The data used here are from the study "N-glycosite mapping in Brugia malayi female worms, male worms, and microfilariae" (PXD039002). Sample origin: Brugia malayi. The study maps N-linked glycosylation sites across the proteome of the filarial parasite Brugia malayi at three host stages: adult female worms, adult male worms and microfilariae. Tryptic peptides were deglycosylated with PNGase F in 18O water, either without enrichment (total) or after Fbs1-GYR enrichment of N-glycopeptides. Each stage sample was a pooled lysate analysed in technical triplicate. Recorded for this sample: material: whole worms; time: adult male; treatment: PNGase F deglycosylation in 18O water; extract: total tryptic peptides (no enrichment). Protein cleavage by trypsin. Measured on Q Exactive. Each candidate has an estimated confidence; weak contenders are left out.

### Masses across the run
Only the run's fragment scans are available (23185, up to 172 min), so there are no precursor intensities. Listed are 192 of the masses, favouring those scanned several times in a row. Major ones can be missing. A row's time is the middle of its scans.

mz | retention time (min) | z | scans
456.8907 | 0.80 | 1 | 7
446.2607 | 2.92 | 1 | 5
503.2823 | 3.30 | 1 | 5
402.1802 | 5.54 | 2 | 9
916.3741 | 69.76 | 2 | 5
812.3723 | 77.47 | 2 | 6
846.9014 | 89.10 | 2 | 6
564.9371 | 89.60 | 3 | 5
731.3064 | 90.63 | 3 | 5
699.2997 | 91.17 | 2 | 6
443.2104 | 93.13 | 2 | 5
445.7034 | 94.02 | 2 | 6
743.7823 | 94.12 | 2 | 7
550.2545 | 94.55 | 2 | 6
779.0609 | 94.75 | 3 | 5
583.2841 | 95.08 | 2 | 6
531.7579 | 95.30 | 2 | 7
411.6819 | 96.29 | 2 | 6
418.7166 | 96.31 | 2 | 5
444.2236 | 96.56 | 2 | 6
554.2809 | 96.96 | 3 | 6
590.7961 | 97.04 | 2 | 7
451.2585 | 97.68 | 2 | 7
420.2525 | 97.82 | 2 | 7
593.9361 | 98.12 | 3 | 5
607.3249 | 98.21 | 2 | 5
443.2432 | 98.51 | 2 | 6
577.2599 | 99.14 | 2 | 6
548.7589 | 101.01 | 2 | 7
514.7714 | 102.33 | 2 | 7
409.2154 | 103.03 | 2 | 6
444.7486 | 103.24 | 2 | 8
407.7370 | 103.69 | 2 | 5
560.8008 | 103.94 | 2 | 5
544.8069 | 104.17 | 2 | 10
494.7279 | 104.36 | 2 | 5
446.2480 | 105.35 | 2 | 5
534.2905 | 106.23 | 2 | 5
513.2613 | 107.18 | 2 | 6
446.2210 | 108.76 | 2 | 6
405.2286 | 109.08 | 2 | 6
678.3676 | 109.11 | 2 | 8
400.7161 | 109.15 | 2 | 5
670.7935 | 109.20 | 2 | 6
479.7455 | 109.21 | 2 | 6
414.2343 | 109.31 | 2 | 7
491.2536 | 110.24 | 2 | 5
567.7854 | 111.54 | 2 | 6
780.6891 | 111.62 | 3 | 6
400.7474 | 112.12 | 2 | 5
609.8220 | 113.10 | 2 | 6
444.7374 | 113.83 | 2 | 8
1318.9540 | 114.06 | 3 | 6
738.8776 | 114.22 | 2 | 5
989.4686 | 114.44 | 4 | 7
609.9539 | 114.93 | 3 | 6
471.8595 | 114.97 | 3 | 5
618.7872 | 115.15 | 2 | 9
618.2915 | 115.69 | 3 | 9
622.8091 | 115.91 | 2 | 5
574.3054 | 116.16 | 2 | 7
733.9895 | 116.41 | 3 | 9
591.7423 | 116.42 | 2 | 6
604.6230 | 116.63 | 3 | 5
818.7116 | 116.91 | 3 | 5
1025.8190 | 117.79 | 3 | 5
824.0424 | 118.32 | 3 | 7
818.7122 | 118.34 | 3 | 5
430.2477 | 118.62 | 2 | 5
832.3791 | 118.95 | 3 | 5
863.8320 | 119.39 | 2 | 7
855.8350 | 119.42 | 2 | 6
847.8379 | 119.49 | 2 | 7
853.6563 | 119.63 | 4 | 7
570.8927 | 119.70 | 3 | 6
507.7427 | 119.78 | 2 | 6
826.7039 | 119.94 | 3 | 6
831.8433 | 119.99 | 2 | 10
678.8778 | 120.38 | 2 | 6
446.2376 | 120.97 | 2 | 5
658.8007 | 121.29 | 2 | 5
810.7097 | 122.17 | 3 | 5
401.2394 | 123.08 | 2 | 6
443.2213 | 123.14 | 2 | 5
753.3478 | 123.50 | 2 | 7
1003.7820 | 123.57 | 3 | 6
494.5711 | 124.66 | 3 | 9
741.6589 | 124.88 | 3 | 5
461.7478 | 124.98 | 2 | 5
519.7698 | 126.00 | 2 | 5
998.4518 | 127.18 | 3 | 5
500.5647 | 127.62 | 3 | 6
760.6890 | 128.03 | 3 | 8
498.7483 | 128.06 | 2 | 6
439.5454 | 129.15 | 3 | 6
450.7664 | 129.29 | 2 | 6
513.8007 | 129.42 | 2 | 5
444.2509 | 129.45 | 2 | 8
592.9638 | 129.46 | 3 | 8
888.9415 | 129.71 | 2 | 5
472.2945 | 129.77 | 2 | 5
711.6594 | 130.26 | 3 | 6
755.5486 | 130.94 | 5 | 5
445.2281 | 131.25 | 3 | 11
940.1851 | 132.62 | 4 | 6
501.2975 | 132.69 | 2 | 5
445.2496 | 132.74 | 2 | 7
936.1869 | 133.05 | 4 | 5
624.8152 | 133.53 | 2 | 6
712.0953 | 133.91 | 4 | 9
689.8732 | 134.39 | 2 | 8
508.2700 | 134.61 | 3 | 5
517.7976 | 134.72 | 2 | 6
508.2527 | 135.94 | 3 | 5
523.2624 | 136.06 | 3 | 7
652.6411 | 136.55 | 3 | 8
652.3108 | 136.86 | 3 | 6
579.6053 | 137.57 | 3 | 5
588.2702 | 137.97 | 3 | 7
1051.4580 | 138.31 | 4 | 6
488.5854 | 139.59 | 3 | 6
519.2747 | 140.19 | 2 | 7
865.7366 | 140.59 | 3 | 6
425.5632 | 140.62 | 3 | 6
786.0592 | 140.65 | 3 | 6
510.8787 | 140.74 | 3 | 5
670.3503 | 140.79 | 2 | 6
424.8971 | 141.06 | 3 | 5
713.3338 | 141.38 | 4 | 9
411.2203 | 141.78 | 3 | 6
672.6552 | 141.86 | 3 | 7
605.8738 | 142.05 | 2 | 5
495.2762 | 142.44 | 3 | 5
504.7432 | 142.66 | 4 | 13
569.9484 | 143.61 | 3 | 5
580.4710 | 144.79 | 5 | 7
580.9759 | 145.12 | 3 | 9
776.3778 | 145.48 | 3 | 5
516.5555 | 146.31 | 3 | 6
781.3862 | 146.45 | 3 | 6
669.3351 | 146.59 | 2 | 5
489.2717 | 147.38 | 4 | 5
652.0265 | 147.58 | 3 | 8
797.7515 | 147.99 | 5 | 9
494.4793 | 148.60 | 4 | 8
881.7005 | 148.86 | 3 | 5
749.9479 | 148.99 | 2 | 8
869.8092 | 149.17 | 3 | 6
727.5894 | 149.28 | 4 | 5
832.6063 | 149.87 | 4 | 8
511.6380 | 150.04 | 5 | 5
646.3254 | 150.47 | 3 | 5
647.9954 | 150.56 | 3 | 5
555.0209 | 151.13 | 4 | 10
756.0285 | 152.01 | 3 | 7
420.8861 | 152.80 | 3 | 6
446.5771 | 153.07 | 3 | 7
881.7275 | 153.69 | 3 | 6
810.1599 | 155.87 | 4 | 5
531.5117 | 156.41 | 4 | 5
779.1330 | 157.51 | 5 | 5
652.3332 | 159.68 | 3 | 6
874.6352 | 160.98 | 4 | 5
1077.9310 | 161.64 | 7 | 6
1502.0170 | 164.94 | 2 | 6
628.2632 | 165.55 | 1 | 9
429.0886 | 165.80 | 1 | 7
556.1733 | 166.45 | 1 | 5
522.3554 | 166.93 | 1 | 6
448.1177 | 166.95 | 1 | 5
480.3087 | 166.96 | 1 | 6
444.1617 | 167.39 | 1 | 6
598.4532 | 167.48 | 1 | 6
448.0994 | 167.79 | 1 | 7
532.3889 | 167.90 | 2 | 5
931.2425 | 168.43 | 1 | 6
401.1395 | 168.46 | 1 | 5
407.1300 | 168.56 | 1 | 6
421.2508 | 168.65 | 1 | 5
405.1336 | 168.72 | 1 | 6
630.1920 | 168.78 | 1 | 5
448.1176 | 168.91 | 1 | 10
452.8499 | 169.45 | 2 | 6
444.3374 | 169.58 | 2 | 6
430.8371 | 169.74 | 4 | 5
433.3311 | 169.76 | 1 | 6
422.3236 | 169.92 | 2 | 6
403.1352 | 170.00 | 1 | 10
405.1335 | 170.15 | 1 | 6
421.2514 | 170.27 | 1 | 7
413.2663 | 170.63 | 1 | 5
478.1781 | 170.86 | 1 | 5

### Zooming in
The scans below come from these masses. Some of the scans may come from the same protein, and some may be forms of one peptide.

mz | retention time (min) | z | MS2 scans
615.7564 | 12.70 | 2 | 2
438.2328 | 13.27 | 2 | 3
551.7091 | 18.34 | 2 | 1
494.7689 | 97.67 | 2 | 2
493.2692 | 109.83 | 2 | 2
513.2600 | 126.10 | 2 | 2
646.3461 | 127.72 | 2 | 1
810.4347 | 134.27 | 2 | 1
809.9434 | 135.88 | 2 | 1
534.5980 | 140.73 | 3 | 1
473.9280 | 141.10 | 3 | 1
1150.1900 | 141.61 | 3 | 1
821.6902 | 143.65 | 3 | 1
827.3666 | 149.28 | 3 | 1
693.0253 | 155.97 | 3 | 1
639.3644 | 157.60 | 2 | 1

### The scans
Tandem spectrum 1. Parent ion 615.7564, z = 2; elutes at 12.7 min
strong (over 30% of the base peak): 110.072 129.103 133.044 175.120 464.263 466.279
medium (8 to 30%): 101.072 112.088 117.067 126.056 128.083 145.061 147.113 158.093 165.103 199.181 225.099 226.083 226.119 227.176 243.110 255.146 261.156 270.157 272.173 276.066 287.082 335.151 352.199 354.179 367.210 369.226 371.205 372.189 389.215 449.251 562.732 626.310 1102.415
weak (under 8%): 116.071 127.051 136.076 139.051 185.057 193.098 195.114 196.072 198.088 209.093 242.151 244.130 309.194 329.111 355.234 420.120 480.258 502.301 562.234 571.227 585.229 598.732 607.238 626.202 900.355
Call: KSDSGEYEC[Carbamidomethyl]R, probability 90%
From: UNC-52/Perlecan, putative (Bm8494, A0A4E9FES7)
Ions assigned:
- 175.120: y1
- 335.151: y2
- 900.355: y7
- 1102.415: y9
- 158.093: y1-NH3
- 607.238: precursor-NH3++
- 112.088: imm. R-NH3
- 133.044: imm. C(cam)
- 136.076: imm. Y

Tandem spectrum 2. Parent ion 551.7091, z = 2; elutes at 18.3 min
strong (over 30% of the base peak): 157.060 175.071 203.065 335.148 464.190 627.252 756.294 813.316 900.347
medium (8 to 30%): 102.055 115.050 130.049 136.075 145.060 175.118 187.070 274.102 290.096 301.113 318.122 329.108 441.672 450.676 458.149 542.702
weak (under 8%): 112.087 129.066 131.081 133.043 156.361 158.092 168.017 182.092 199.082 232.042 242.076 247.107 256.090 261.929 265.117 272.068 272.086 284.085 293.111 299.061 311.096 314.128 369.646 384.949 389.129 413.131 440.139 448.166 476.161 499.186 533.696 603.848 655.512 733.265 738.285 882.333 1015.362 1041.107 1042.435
Compared with scan 1, this peptide measures about 128.09 Da lighter. The peaks in common include scan 1's y1, y2 and y7.
Call: SDSGEYEC[Carbamidomethyl]R, probability 99%
From: UNC-52/Perlecan, putative (Bm8494, A0A4E9FES7)
Ions assigned:
- 175.118: y1
- 335.148: y2
- 464.190: y3
- 627.252: y4
- 314.128: y4++
- 756.294: y5
- 813.316: y6
- 900.347: y7
- 450.676: y7++
- 203.065: b2
- 290.096: b3
- 476.161: b5
- 158.092: y1-NH3
- 318.122: y2-NH3
- 738.285: y5-H2O
- 369.646: y5-H2O++
- 882.333: y7-H2O
- 441.672: y7-H2O++
- 499.186: y8-H2O++
- 272.086: b3-H2O
- 329.108: b4-H2O
- 458.149: b5-H2O
- 175.071: a2
- 448.166: a5
- 542.702: precursor-H2O++
- 145.060: internal SG
- 187.070: internal GE
- 256.090: internal SGE-H2O
- 265.117: internal EY-CO
- 274.102: internal SGE
- 293.111: internal EY
- 389.129: internal DSGE
- 102.055: imm. E
- 112.087: imm. R-NH3
- 133.043: imm. C(cam)
- 136.075: imm. Y

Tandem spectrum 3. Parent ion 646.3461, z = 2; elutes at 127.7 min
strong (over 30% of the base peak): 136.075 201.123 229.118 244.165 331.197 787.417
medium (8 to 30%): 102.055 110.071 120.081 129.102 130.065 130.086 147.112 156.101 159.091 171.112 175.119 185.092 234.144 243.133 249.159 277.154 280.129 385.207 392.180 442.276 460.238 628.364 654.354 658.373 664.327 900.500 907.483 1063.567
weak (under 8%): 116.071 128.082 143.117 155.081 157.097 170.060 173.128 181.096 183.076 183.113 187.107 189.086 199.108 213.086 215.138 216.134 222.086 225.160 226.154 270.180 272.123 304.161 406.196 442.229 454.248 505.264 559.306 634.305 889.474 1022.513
Call: DIYIEVVEPSK, probability 90%
From: UNC-52/Perlecan, putative (Bm8494, A0A4E9FES7)
Ions assigned:
- 147.112: y1
- 234.144: y2
- 331.197: y3
- 460.238: y4
- 559.306: y5
- 658.373: y6
- 787.417: y7
- 900.500: y8
- 1063.567: y9
- 229.118: b2
- 392.180: b3
- 505.264: b4
- 634.305: b5
- 129.102: y1-H2O
- 130.086: y1-NH3
- 216.134: y2-H2O
- 442.229: y4-H2O
- 385.207: y7-H2O++
- 201.123: a2
- 157.097: internal PS-CO
- 185.092: internal PS
- 215.138: internal IE-CO
- 243.133: internal IE
- 249.159: internal IY-CO
- 277.154: internal IY
- 406.196: internal YIE
- 102.055: imm. E
- 136.075: imm. Y

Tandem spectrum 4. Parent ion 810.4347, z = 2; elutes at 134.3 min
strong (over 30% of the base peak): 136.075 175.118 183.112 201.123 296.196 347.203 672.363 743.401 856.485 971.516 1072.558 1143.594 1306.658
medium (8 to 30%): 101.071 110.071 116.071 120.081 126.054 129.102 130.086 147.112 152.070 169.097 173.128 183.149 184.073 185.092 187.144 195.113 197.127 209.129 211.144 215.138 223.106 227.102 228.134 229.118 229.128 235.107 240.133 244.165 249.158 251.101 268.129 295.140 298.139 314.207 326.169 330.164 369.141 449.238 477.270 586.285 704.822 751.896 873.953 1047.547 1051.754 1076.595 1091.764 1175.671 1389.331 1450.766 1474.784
Call: VTIYATN[Deamidated]LAPLDTAR, probability 99%
From: UNC-52/Perlecan, putative (Bm8494, A0A4E9FES7)
Ions assigned:
- 175.118: y1
- 347.203: y3
- 672.363: y6
- 743.401: y7
- 856.485: y8
- 971.516: y9
- 1072.558: y10
- 1143.594: y11
- 1306.658: y12
- 201.123: b2
- 314.207: b3
- 477.270: b4
- 229.128: y2-NH3
- 751.896: y14-H2O++
- 183.112: b2-H2O
- 296.196: b3-H2O
- 173.128: a2
- 169.097: internal AP
- 183.149: internal PL-CO
- 187.144: internal TI-CO
- 197.127: internal TI-H2O
- 211.144: internal PL
- 215.138: internal TI
- 229.118: internal N[Deamidated]L
- 235.107: internal YA
- 326.169: internal PLD
- 330.164: internal TN[Deamidated]L
- 449.238: internal TIYA
- 136.075: imm. Y

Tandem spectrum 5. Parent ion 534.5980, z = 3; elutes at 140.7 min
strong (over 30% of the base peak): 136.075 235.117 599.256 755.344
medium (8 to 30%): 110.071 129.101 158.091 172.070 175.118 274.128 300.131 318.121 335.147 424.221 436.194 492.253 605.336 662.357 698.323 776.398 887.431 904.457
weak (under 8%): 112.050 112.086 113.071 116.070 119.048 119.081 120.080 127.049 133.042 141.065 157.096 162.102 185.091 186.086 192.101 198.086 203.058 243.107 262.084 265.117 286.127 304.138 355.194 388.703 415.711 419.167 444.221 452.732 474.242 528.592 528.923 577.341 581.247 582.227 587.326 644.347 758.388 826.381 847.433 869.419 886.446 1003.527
Call: HPSIGLGNAGVYTC[Carbamidomethyl]R, probability 99%
From: UNC-52/Perlecan, putative (Bm8494, A0A4E9FES7)
Ions assigned:
- 175.118: y1
- 335.147: y2
- 436.194: y3
- 599.256: y4
- 300.131: y4++
- 698.323: y5
- 755.344: y6
- 826.381: y7
- 235.117: b2
- 492.253: b5
- 605.336: b6
- 662.357: b7
- 776.398: b8
- 388.703: b8++
- 847.433: b9
- 424.221: b9++
- 904.457: b10
- 452.732: b10++
- 1003.527: b11
- 158.091: y1-NH3
- 318.121: y2-NH3
- 419.167: y3-NH3
- 581.247: y4-H2O
- 582.227: y4-NH3
- 304.138: b3-H2O
- 474.242: b5-H2O
- 587.326: b6-H2O
- 644.347: b7-H2O
- 758.388: b8-H2O
- 415.711: b9-NH3++
- 886.446: b10-H2O
- 887.431: b10-NH3
- 444.221: b10-NH3++
- 577.341: a6
- 528.592: precursor-H2O+++
- 528.923: precursor-NH3+++
- 129.101: internal GV-CO
- 157.096: internal GV
- 172.070: internal GN
- 185.091: internal PS
- 186.086: internal NA
- 243.107: internal GNA
- 262.084: internal TC[Carbamidomethyl]
- 265.117: internal YT
- 355.194: internal PSIG
- 110.071: imm. H
- 112.086: imm. R-NH3
- 133.042: imm. C(cam)
- 136.075: imm. Y

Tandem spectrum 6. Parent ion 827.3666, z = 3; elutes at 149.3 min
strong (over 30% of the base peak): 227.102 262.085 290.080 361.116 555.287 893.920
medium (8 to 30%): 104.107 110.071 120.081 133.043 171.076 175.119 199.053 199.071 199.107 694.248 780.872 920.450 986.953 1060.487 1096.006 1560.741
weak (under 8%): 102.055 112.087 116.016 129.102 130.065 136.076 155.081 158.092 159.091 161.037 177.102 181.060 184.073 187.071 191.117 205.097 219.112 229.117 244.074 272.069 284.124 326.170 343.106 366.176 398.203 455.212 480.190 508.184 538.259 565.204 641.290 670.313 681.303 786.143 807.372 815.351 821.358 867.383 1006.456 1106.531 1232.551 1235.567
Call: C[Carbamidomethyl]EAFGEPEPEVEWLHDPGPER, probability 99%
From: UNC-52/Perlecan, putative (Bm8494, A0A4E9FES7)
Ions assigned:
- 175.119: y1
- 555.287: y5
- 670.313: y6
- 807.372: y7
- 920.450: y8
- 1106.531: y9
- 1235.567: y10
- 1560.741: y13
- 780.872: y13++
- 893.920: y15++
- 986.953: y17++
- 1060.487: y18++
- 1096.006: y19++
- 290.080: b2
- 361.116: b3
- 508.184: b4
- 565.204: b5
- 694.248: b6
- 158.092: y1-NH3
- 538.259: y5-NH3
- 272.069: b2-H2O
- 343.106: b3-H2O
- 133.043: a1
- 262.085: a2
- 480.190: a4
- 821.358: precursor-H2O+++
- 155.081: internal PG
- 177.102: internal FG-CO
- 187.071: internal GE
- 191.117: internal AF-CO
- 199.107: internal EP-CO
- 205.097: internal FG
- 219.112: internal AF
- 227.102: internal EP
- 229.117: internal EV
- 284.124: internal GEP
- 326.170: internal PEV
- 366.176: internal LHD
- 455.212: internal EPEV
- 641.290: internal PEVEW
- 681.303: internal PEPEVE
- 102.055: imm. E
- 110.071: imm. H
- 112.087: imm. R-NH3
- 120.081: imm. F
- 159.091: imm. W

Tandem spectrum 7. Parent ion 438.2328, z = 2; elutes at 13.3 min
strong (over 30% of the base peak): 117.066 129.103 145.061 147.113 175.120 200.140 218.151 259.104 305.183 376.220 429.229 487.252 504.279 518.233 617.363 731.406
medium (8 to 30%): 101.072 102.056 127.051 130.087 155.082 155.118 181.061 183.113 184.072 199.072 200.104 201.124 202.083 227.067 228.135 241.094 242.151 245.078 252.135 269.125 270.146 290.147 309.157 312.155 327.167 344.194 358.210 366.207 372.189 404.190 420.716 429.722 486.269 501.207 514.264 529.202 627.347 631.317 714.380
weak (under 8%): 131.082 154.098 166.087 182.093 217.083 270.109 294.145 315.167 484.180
Call: GSNIQASAK, probability 99%
From: UNC-52/Perlecan, putative (Bm8494, A0A4E9FES7)
Ions assigned:
- 147.113: y1
- 218.151: y2
- 305.183: y3
- 376.220: y4
- 504.279: y5
- 617.363: y6
- 731.406: y7
- 366.207: y7++
- 145.061: b2
- 259.104: b3
- 372.189: b4
- 129.103: y1-H2O
- 130.087: y1-NH3
- 200.140: y2-H2O
- 201.124: y2-NH3
- 358.210: y4-H2O
- 486.269: y5-H2O
- 487.252: y5-NH3
- 714.380: y7-NH3
- 127.051: b2-H2O
- 241.094: b3-H2O
- 117.066: a2
- 344.194: a4
- 429.229: precursor-H2O++
- 429.722: precursor-NH3++
- 184.072: internal SN-H2O
- 200.104: internal QA
- 202.083: internal SN
- 228.135: internal NI
- 242.151: internal IQ
- 315.167: internal SNI
- 101.072: imm. Q

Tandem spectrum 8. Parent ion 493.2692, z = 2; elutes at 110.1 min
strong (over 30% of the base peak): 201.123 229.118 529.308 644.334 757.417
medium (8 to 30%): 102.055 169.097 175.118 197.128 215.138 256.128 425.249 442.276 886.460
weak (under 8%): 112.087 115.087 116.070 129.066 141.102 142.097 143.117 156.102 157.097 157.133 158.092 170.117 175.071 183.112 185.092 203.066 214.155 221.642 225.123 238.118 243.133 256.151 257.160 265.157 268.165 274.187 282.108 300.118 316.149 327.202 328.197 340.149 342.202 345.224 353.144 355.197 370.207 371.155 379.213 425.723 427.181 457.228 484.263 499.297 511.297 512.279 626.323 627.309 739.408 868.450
Call: VEIDSPAVR, probability 99%
From: UNC-52/Perlecan, putative (Bm8494, A0A4E9FES7)
Ions assigned:
- 175.118: y1
- 274.187: y2
- 345.224: y3
- 442.276: y4
- 221.642: y4++
- 529.308: y5
- 265.157: y5++
- 644.334: y6
- 757.417: y7
- 379.213: y7++
- 886.460: y8
- 229.118: b2
- 342.202: b3
- 457.228: b4
- 158.092: y1-NH3
- 257.160: y2-NH3
- 328.197: y3-NH3
- 425.249: y4-NH3
- 511.297: y5-H2O
- 512.279: y5-NH3
- 256.151: y5-H2O++
- 626.323: y6-H2O
- 627.309: y6-NH3
- 739.408: y7-H2O
- 370.207: y7-H2O++
- 868.450: y8-H2O
- 201.123: a2
- 484.263: precursor-H2O++
- 141.102: internal PA-CO
- 157.097: internal SP-CO
- 169.097: internal PA
- 175.071: internal DS-CO
- 185.092: internal SP
- 203.066: internal DS
- 215.138: internal EI-CO
- 225.123: internal EI-H2O
- 238.118: internal SPA-H2O
- 243.133: internal EI
- 256.128: internal SPA
- 268.165: internal PAV
- 282.108: internal DSP-H2O
- 300.118: internal DSP
- 316.149: internal IDS
- 355.197: internal SPAV
- 371.155: internal DSPA
- 102.055: imm. E
- 112.087: imm. R-NH3

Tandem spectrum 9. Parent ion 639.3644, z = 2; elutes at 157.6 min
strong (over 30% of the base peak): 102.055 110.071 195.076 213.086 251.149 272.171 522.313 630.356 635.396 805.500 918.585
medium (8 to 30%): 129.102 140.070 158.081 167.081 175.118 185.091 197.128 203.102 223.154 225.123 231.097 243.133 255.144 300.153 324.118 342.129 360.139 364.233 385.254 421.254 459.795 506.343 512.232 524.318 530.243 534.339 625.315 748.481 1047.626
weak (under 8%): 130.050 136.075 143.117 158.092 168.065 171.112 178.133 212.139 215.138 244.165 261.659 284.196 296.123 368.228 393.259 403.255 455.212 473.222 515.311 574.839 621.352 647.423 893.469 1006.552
Call: ETELGILHLPR, probability 99%
From: UNC-52/Perlecan, putative (Bm8494, A0A4E9FES7)
Ions assigned:
- 175.118: y1
- 272.171: y2
- 385.254: y3
- 522.313: y4
- 635.396: y5
- 748.481: y6
- 805.500: y7
- 403.255: y7++
- 918.585: y8
- 459.795: y8++
- 1047.626: y9
- 524.318: y9++
- 574.839: y10++
- 231.097: b2
- 360.139: b3
- 473.222: b4
- 530.243: b5
- 893.469: b8
- 1006.552: b9
- 158.092: y1-NH3
- 255.144: y2-NH3
- 368.228: y3-NH3
- 515.311: y9-H2O++
- 213.086: b2-H2O
- 342.129: b3-H2O
- 455.212: b4-H2O
- 512.232: b5-H2O
- 625.315: b6-H2O
- 102.055: a1
- 203.102: a2
- 630.356: precursor-H2O++
- 143.117: internal LG-CO
- 171.112: internal LG
- 215.138: internal EL-CO
- 223.154: internal LH-CO
- 225.123: internal EL-H2O
- 243.133: internal EL
- 251.149: internal LH
- 284.196: internal LGI
- 300.153: internal ELG
- 364.233: internal ILH
- 421.254: internal GILH
- 110.071: imm. H

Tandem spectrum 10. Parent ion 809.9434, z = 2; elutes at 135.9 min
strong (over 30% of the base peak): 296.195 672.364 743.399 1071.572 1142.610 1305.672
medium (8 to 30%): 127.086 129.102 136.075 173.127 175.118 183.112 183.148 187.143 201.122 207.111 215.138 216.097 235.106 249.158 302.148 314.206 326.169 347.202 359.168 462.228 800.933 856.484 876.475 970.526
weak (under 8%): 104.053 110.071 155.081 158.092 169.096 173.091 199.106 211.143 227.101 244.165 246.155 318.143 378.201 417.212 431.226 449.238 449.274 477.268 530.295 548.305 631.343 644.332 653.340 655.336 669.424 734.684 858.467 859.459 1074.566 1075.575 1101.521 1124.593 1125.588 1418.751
Against scan 4, this peptide measures about 0.98 Da lighter. Recurring here: that scan's b2, b3, b4, y1, y3, y6, y7 and y8. Shifted by that mass: scan 4's y9 to 970.526, y10 to 1071.572, y11 to 1142.610, y12 to 1305.672.
Call: VTIYATNLAPLDTAR, probability 99%
From: UNC-52/Perlecan, putative (Bm8494, A0A4E9FES7)
Ions assigned:
- 175.118: y1
- 246.155: y2
- 347.202: y3
- 462.228: y4
- 672.364: y6
- 743.399: y7
- 856.484: y8
- 970.526: y9
- 1071.572: y10
- 1142.610: y11
- 1305.672: y12
- 653.340: y12++
- 1418.751: y13
- 201.122: b2
- 314.206: b3
- 477.268: b4
- 548.305: b5
- 876.475: b8
- 158.092: y1-NH3
- 655.336: y6-NH3
- 1124.593: y11-H2O
- 1125.588: y11-NH3
- 644.332: y12-H2O++
- 183.112: b2-H2O
- 296.195: b3-H2O
- 530.295: b5-H2O
- 631.343: b6-H2O
- 858.467: b8-H2O
- 859.459: b8-NH3
- 173.127: a2
- 449.274: a4
- 800.933: precursor-H2O++
- 155.081: internal AT-H2O
- 169.096: internal AP
- 173.091: internal AT
- 183.148: internal PL-CO
- 187.143: internal TI-CO
- 207.111: internal YA-CO
- 211.143: internal PL
- 215.138: internal TI
- 216.097: internal TN
- 235.106: internal YA
- 326.169: internal PLD
- 378.201: internal TIY
- 449.238: internal TIYA
- 136.075: imm. Y

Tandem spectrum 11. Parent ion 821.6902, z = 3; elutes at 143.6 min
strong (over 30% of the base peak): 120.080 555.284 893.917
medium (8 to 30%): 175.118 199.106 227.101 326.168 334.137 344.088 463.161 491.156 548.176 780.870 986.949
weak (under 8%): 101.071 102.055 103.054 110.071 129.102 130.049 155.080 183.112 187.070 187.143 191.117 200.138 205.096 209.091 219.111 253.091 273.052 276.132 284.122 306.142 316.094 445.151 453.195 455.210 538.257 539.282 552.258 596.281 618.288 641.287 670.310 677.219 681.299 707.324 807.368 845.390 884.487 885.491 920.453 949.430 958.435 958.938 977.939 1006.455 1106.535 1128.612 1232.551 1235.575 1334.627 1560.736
Against scan 6, this peptide measures about 17.03 Da lighter. Recurring here: that scan's y7, y8, y9, y10, y13, y13++, y15++ and y17++. Moved by the same mass: scan 6's b2 to 273.052, b3 to 344.088, b4 to 491.156, b5 to 548.176, b6 to 677.219.
Call: C[Pyro-carbamidomethyl]EAFGEPEPEVEWLHDPGPER, probability 75%; none of these, probability 25%
From: UNC-52/Perlecan, putative (Bm8494, A0A4E9FES7), if the peptide is right
Ions assigned:
- 175.118: y1
- 555.284: y5
- 670.310: y6
- 807.368: y7
- 920.453: y8
- 1106.535: y9
- 1235.575: y10
- 618.288: y10++
- 1334.627: y11
- 1560.736: y13
- 780.870: y13++
- 845.390: y14++
- 893.917: y15++
- 958.435: y16++
- 986.949: y17++
- 707.324: y18+++
- 273.052: b2
- 344.088: b3
- 491.156: b4
- 548.176: b5
- 677.219: b6
- 538.257: y5-NH3
- 949.430: y16-H2O++
- 977.939: y17-H2O++
- 316.094: a3
- 463.161: a4
- 155.080: internal PG
- 187.070: internal GE
- 191.117: internal AF-CO
- 199.106: internal EP-CO
- 205.096: internal FG
- 209.091: internal EP-H2O
- 219.111: internal AF
- 227.101: internal EP
- 253.091: internal HD
- 276.132: internal AFG
- 284.122: internal GEP
- 326.168: internal PEV
- 334.137: internal FGE
- 453.195: internal EPEP
- 455.210: internal EPEV
- 552.258: internal PEPEV
- 641.287: internal PEVEW
- 681.299: internal PEPEVE
- 102.055: imm. E
- 110.071: imm. H
- 120.080: imm. F
- 958.938: y16++ 13C

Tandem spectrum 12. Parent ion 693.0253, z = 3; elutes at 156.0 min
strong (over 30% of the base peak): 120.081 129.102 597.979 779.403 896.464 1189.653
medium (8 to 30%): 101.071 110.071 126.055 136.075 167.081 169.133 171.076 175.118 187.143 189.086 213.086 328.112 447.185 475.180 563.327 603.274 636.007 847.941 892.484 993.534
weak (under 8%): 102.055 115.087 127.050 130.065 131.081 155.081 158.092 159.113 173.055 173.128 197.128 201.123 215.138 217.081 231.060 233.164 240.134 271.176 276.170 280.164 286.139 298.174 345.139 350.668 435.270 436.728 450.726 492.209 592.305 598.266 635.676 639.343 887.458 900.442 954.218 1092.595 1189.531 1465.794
Call: GDLPDDFKPVTISEQFIR, probability 99%
From: UNC-52/Perlecan, putative (Bm8494, A0A4E9FES7)
Ions assigned:
- 175.118: y1
- 435.270: y3
- 563.327: y4
- 779.403: y6
- 892.484: y7
- 993.534: y8
- 1092.595: y9
- 1189.653: y10
- 847.941: y14++
- 896.464: y15++
- 597.979: y15+++
- 635.676: y16+++
- 173.055: b2
- 286.139: b3
- 158.092: y1-NH3
- 271.176: y2-NH3
- 887.458: y15-H2O++
- 280.164: internal PVT-H2O
- 298.174: internal PVT
- 328.112: internal PDD
- 345.139: internal SEQ
- 475.180: internal PDDF
- 492.209: internal SEQF
- 603.274: internal PDDFK
- 101.071: imm. Q
- 102.055: imm. E
- 120.081: imm. F
- 636.007: y16+++ 13C

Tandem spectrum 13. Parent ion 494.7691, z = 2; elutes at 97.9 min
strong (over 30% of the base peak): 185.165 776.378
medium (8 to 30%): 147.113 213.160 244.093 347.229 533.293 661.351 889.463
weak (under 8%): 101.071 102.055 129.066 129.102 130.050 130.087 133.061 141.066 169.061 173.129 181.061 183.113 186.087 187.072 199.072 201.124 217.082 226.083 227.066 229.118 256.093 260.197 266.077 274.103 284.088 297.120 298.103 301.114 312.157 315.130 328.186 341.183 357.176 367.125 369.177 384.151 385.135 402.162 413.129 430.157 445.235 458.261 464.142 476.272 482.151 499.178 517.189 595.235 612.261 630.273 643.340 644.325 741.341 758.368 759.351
Call: VIDQGESIK, probability 99%
From: UNC-52/Perlecan, putative (Bm8494, A0A4E9FES7)
Ions assigned:
- 147.113: y1
- 260.197: y2
- 347.229: y3
- 476.272: y4
- 533.293: y5
- 661.351: y6
- 776.378: y7
- 889.463: y8
- 445.235: y8++
- 213.160: b2
- 328.186: b3
- 129.102: y1-H2O
- 130.087: y1-NH3
- 458.261: y4-H2O
- 643.340: y6-H2O
- 644.325: y6-NH3
- 758.368: y7-H2O
- 759.351: y7-NH3
- 185.165: a2
- 169.061: internal GE-H2O
- 173.129: internal SI-CO
- 183.113: internal SI-H2O
- 186.087: internal QG
- 187.072: internal GE
- 199.072: internal ES-H2O
- 201.124: internal SI
- 217.082: internal ES
- 229.118: internal ID
- 244.093: internal DQ
- 256.093: internal GES-H2O
- 274.103: internal GES
- 297.120: internal QGE-H2O
- 301.114: internal DQG
- 315.130: internal QGE
- 357.176: internal IDQ
- 402.162: internal QGES
- 430.157: internal DQGE
- 101.071: imm. Q
- 102.055: imm. E

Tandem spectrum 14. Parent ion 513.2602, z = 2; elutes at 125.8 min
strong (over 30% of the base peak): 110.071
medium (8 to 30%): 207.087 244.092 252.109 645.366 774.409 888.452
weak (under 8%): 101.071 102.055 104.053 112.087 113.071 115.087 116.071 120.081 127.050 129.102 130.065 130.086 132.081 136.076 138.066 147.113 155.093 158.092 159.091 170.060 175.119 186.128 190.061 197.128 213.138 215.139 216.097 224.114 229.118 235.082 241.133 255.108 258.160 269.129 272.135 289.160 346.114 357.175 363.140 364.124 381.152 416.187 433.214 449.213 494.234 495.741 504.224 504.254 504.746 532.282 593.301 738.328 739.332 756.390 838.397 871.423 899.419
Call: HNELVGSNR, probability 99%
From: UNC-52/Perlecan, putative (Bm8494, A0A4E9FES7)
Ions assigned:
- 175.119: y1
- 289.160: y2
- 433.214: y4
- 532.282: y5
- 645.366: y6
- 774.409: y7
- 888.452: y8
- 252.109: b2
- 381.152: b3
- 494.234: b4
- 593.301: b5
- 158.092: y1-NH3
- 272.135: y2-NH3
- 416.187: y4-NH3
- 871.423: y8-NH3
- 235.082: b2-NH3
- 363.140: b3-H2O
- 364.124: b3-NH3
- 224.114: a2
- 504.254: precursor-H2O++
- 504.746: precursor-NH3++
- 216.097: internal NE-CO
- 244.092: internal NE
- 357.175: internal NEL
- 102.055: imm. E
- 110.071: imm. H
- 112.087: imm. R-NH3

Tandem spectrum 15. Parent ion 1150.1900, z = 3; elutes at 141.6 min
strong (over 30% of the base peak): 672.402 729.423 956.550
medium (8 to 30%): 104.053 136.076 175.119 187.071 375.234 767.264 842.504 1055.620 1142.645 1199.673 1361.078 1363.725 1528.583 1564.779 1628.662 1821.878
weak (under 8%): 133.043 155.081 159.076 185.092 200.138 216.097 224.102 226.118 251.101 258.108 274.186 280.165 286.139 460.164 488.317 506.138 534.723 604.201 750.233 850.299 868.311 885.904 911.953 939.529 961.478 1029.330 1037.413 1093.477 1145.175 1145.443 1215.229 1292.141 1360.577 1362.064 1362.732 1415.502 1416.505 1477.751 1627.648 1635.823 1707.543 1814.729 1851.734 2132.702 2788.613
Call: ADMNGDYTC[Carbamidomethyl]TATNIVGEASDYGSVNIGPSLTVR, probability 99%
From: UNC-52/Perlecan, putative (Bm8494, A0A4E9FES7)
Ions assigned:
- 175.119: y1
- 274.186: y2
- 375.234: y3
- 488.317: y4
- 672.402: y6
- 729.423: y7
- 842.504: y8
- 956.550: y9
- 1055.620: y10
- 1142.645: y11
- 1199.673: y12
- 1362.732: y13
- 1477.751: y14
- 1564.779: y15
- 1635.823: y16
- 1821.878: y18
- 187.071: b2
- 604.201: b6
- 767.264: b7
- 868.311: b8
- 1415.502: b13
- 1528.583: b14
- 1627.648: b15
- 939.529: y9-NH3
- 750.233: b7-NH3
- 850.299: b8-H2O
- 159.076: a2
- 155.081: internal GP
- 185.092: internal PS
- 216.097: internal TN
- 258.108: internal GEA
- 286.139: internal VGE
- 104.053: imm. M
- 133.043: imm. C(cam)
- 136.076: imm. Y
- 1363.725: y13 13C
- 1416.505: b13 13C
- 1628.662: b15 13C

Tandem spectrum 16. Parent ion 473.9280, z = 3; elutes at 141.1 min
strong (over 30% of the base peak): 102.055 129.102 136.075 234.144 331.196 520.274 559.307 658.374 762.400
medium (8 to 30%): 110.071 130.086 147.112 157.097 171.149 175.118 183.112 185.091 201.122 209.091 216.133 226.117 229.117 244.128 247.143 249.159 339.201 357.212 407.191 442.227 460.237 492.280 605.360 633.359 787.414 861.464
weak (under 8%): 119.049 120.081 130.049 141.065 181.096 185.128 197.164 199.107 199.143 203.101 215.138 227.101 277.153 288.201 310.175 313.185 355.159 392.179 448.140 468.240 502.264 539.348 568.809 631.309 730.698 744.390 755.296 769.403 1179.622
Relative to scan 3, this peptide measures about 128.08 Da heavier. The peaks in common include scan 3's y1, y2, y3, y4, y5, y6 and y7. Shifted by that mass: that scan's b2 to 357.212 (b3 here), b3 to 520.274 (b4 here), b4 to 633.359 (b5 here), b5 to 762.400 (b6 here).
Call: KDIYIEVVEPSK, probability 99%
From: UNC-52/Perlecan, putative (Bm8494, A0A4E9FES7)
Ions assigned:
- 147.112: y1
- 234.144: y2
- 331.196: y3
- 460.237: y4
- 559.307: y5
- 658.374: y6
- 787.414: y7
- 244.128: b2
- 357.212: b3
- 520.274: b4
- 633.359: b5
- 762.400: b6
- 861.464: b7
- 129.102: y1-H2O
- 130.086: y1-NH3
- 313.185: y3-H2O
- 157.097: y3-H2O++
- 442.227: y4-H2O
- 769.403: y7-H2O
- 226.117: b2-H2O
- 227.101: b2-NH3
- 339.201: b3-H2O
- 502.264: b4-H2O
- 744.390: b6-H2O
- 216.133: a2
- 492.280: a4
- 605.360: a5
- 171.149: internal VV-CO
- 185.091: internal PS
- 199.143: internal VV
- 201.122: internal DI-CO
- 229.117: internal DI
- 249.159: internal IY-CO
- 277.153: internal IY
- 392.179: internal DIY
- 102.055: imm. E
- 136.075: imm. Y

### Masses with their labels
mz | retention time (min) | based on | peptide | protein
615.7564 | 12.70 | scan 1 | KSDSGEYEC[Carbamidomethyl]R | UNC-52/Perlecan, putative (A0A4E9FES7)
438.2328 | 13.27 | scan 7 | GSNIQASAK | UNC-52/Perlecan, putative (A0A4E9FES7)
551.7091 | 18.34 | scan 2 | SDSGEYEC[Carbamidomethyl]R | UNC-52/Perlecan, putative (A0A4E9FES7)
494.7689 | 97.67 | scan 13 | VIDQGESIK | UNC-52/Perlecan, putative (A0A4E9FES7)
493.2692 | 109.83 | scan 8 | VEIDSPAVR | UNC-52/Perlecan, putative (A0A4E9FES7)
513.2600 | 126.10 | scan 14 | HNELVGSNR | UNC-52/Perlecan, putative (A0A4E9FES7)
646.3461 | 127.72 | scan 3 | DIYIEVVEPSK | UNC-52/Perlecan, putative (A0A4E9FES7)
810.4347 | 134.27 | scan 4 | VTIYATN[Deamidated]LAPLDTAR | UNC-52/Perlecan, putative (A0A4E9FES7)
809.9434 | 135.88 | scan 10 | VTIYATNLAPLDTAR | UNC-52/Perlecan, putative (A0A4E9FES7)
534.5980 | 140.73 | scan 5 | HPSIGLGNAGVYTC[Carbamidomethyl]R | UNC-52/Perlecan, putative (A0A4E9FES7)
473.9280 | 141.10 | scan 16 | KDIYIEVVEPSK | UNC-52/Perlecan, putative (A0A4E9FES7)
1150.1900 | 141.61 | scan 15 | ADMNGDYTC[Carbamidomethyl]TATNIVGEASDYGSVNIGPSLTVR | UNC-52/Perlecan, putative (A0A4E9FES7)
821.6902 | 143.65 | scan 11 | C[Pyro-carbamidomethyl]EAFGEPEPEVEWLHDPGPER (uncertain) | UNC-52/Perlecan, putative (A0A4E9FES7), if the peptide is right
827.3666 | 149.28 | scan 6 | C[Carbamidomethyl]EAFGEPEPEVEWLHDPGPER | UNC-52/Perlecan, putative (A0A4E9FES7)
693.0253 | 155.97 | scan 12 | GDLPDDFKPVTISEQFIR | UNC-52/Perlecan, putative (A0A4E9FES7)
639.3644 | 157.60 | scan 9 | ETELGILHLPR | UNC-52/Perlecan, putative (A0A4E9FES7)

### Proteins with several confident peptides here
- Scans 1, 2, 3, 4, 5, 6, 7, 8, 9, 10, 12, 13, 14, 15 and 16: 14 peptides of UNC-52/Perlecan, putative (Bm8494, A0A4E9FES7). These scans cover residues 2043-2075, 2095-2169, 2219-2229, 2232-2241 and 2245-2286 of its 3391 residues. Scan 11 may belong here too.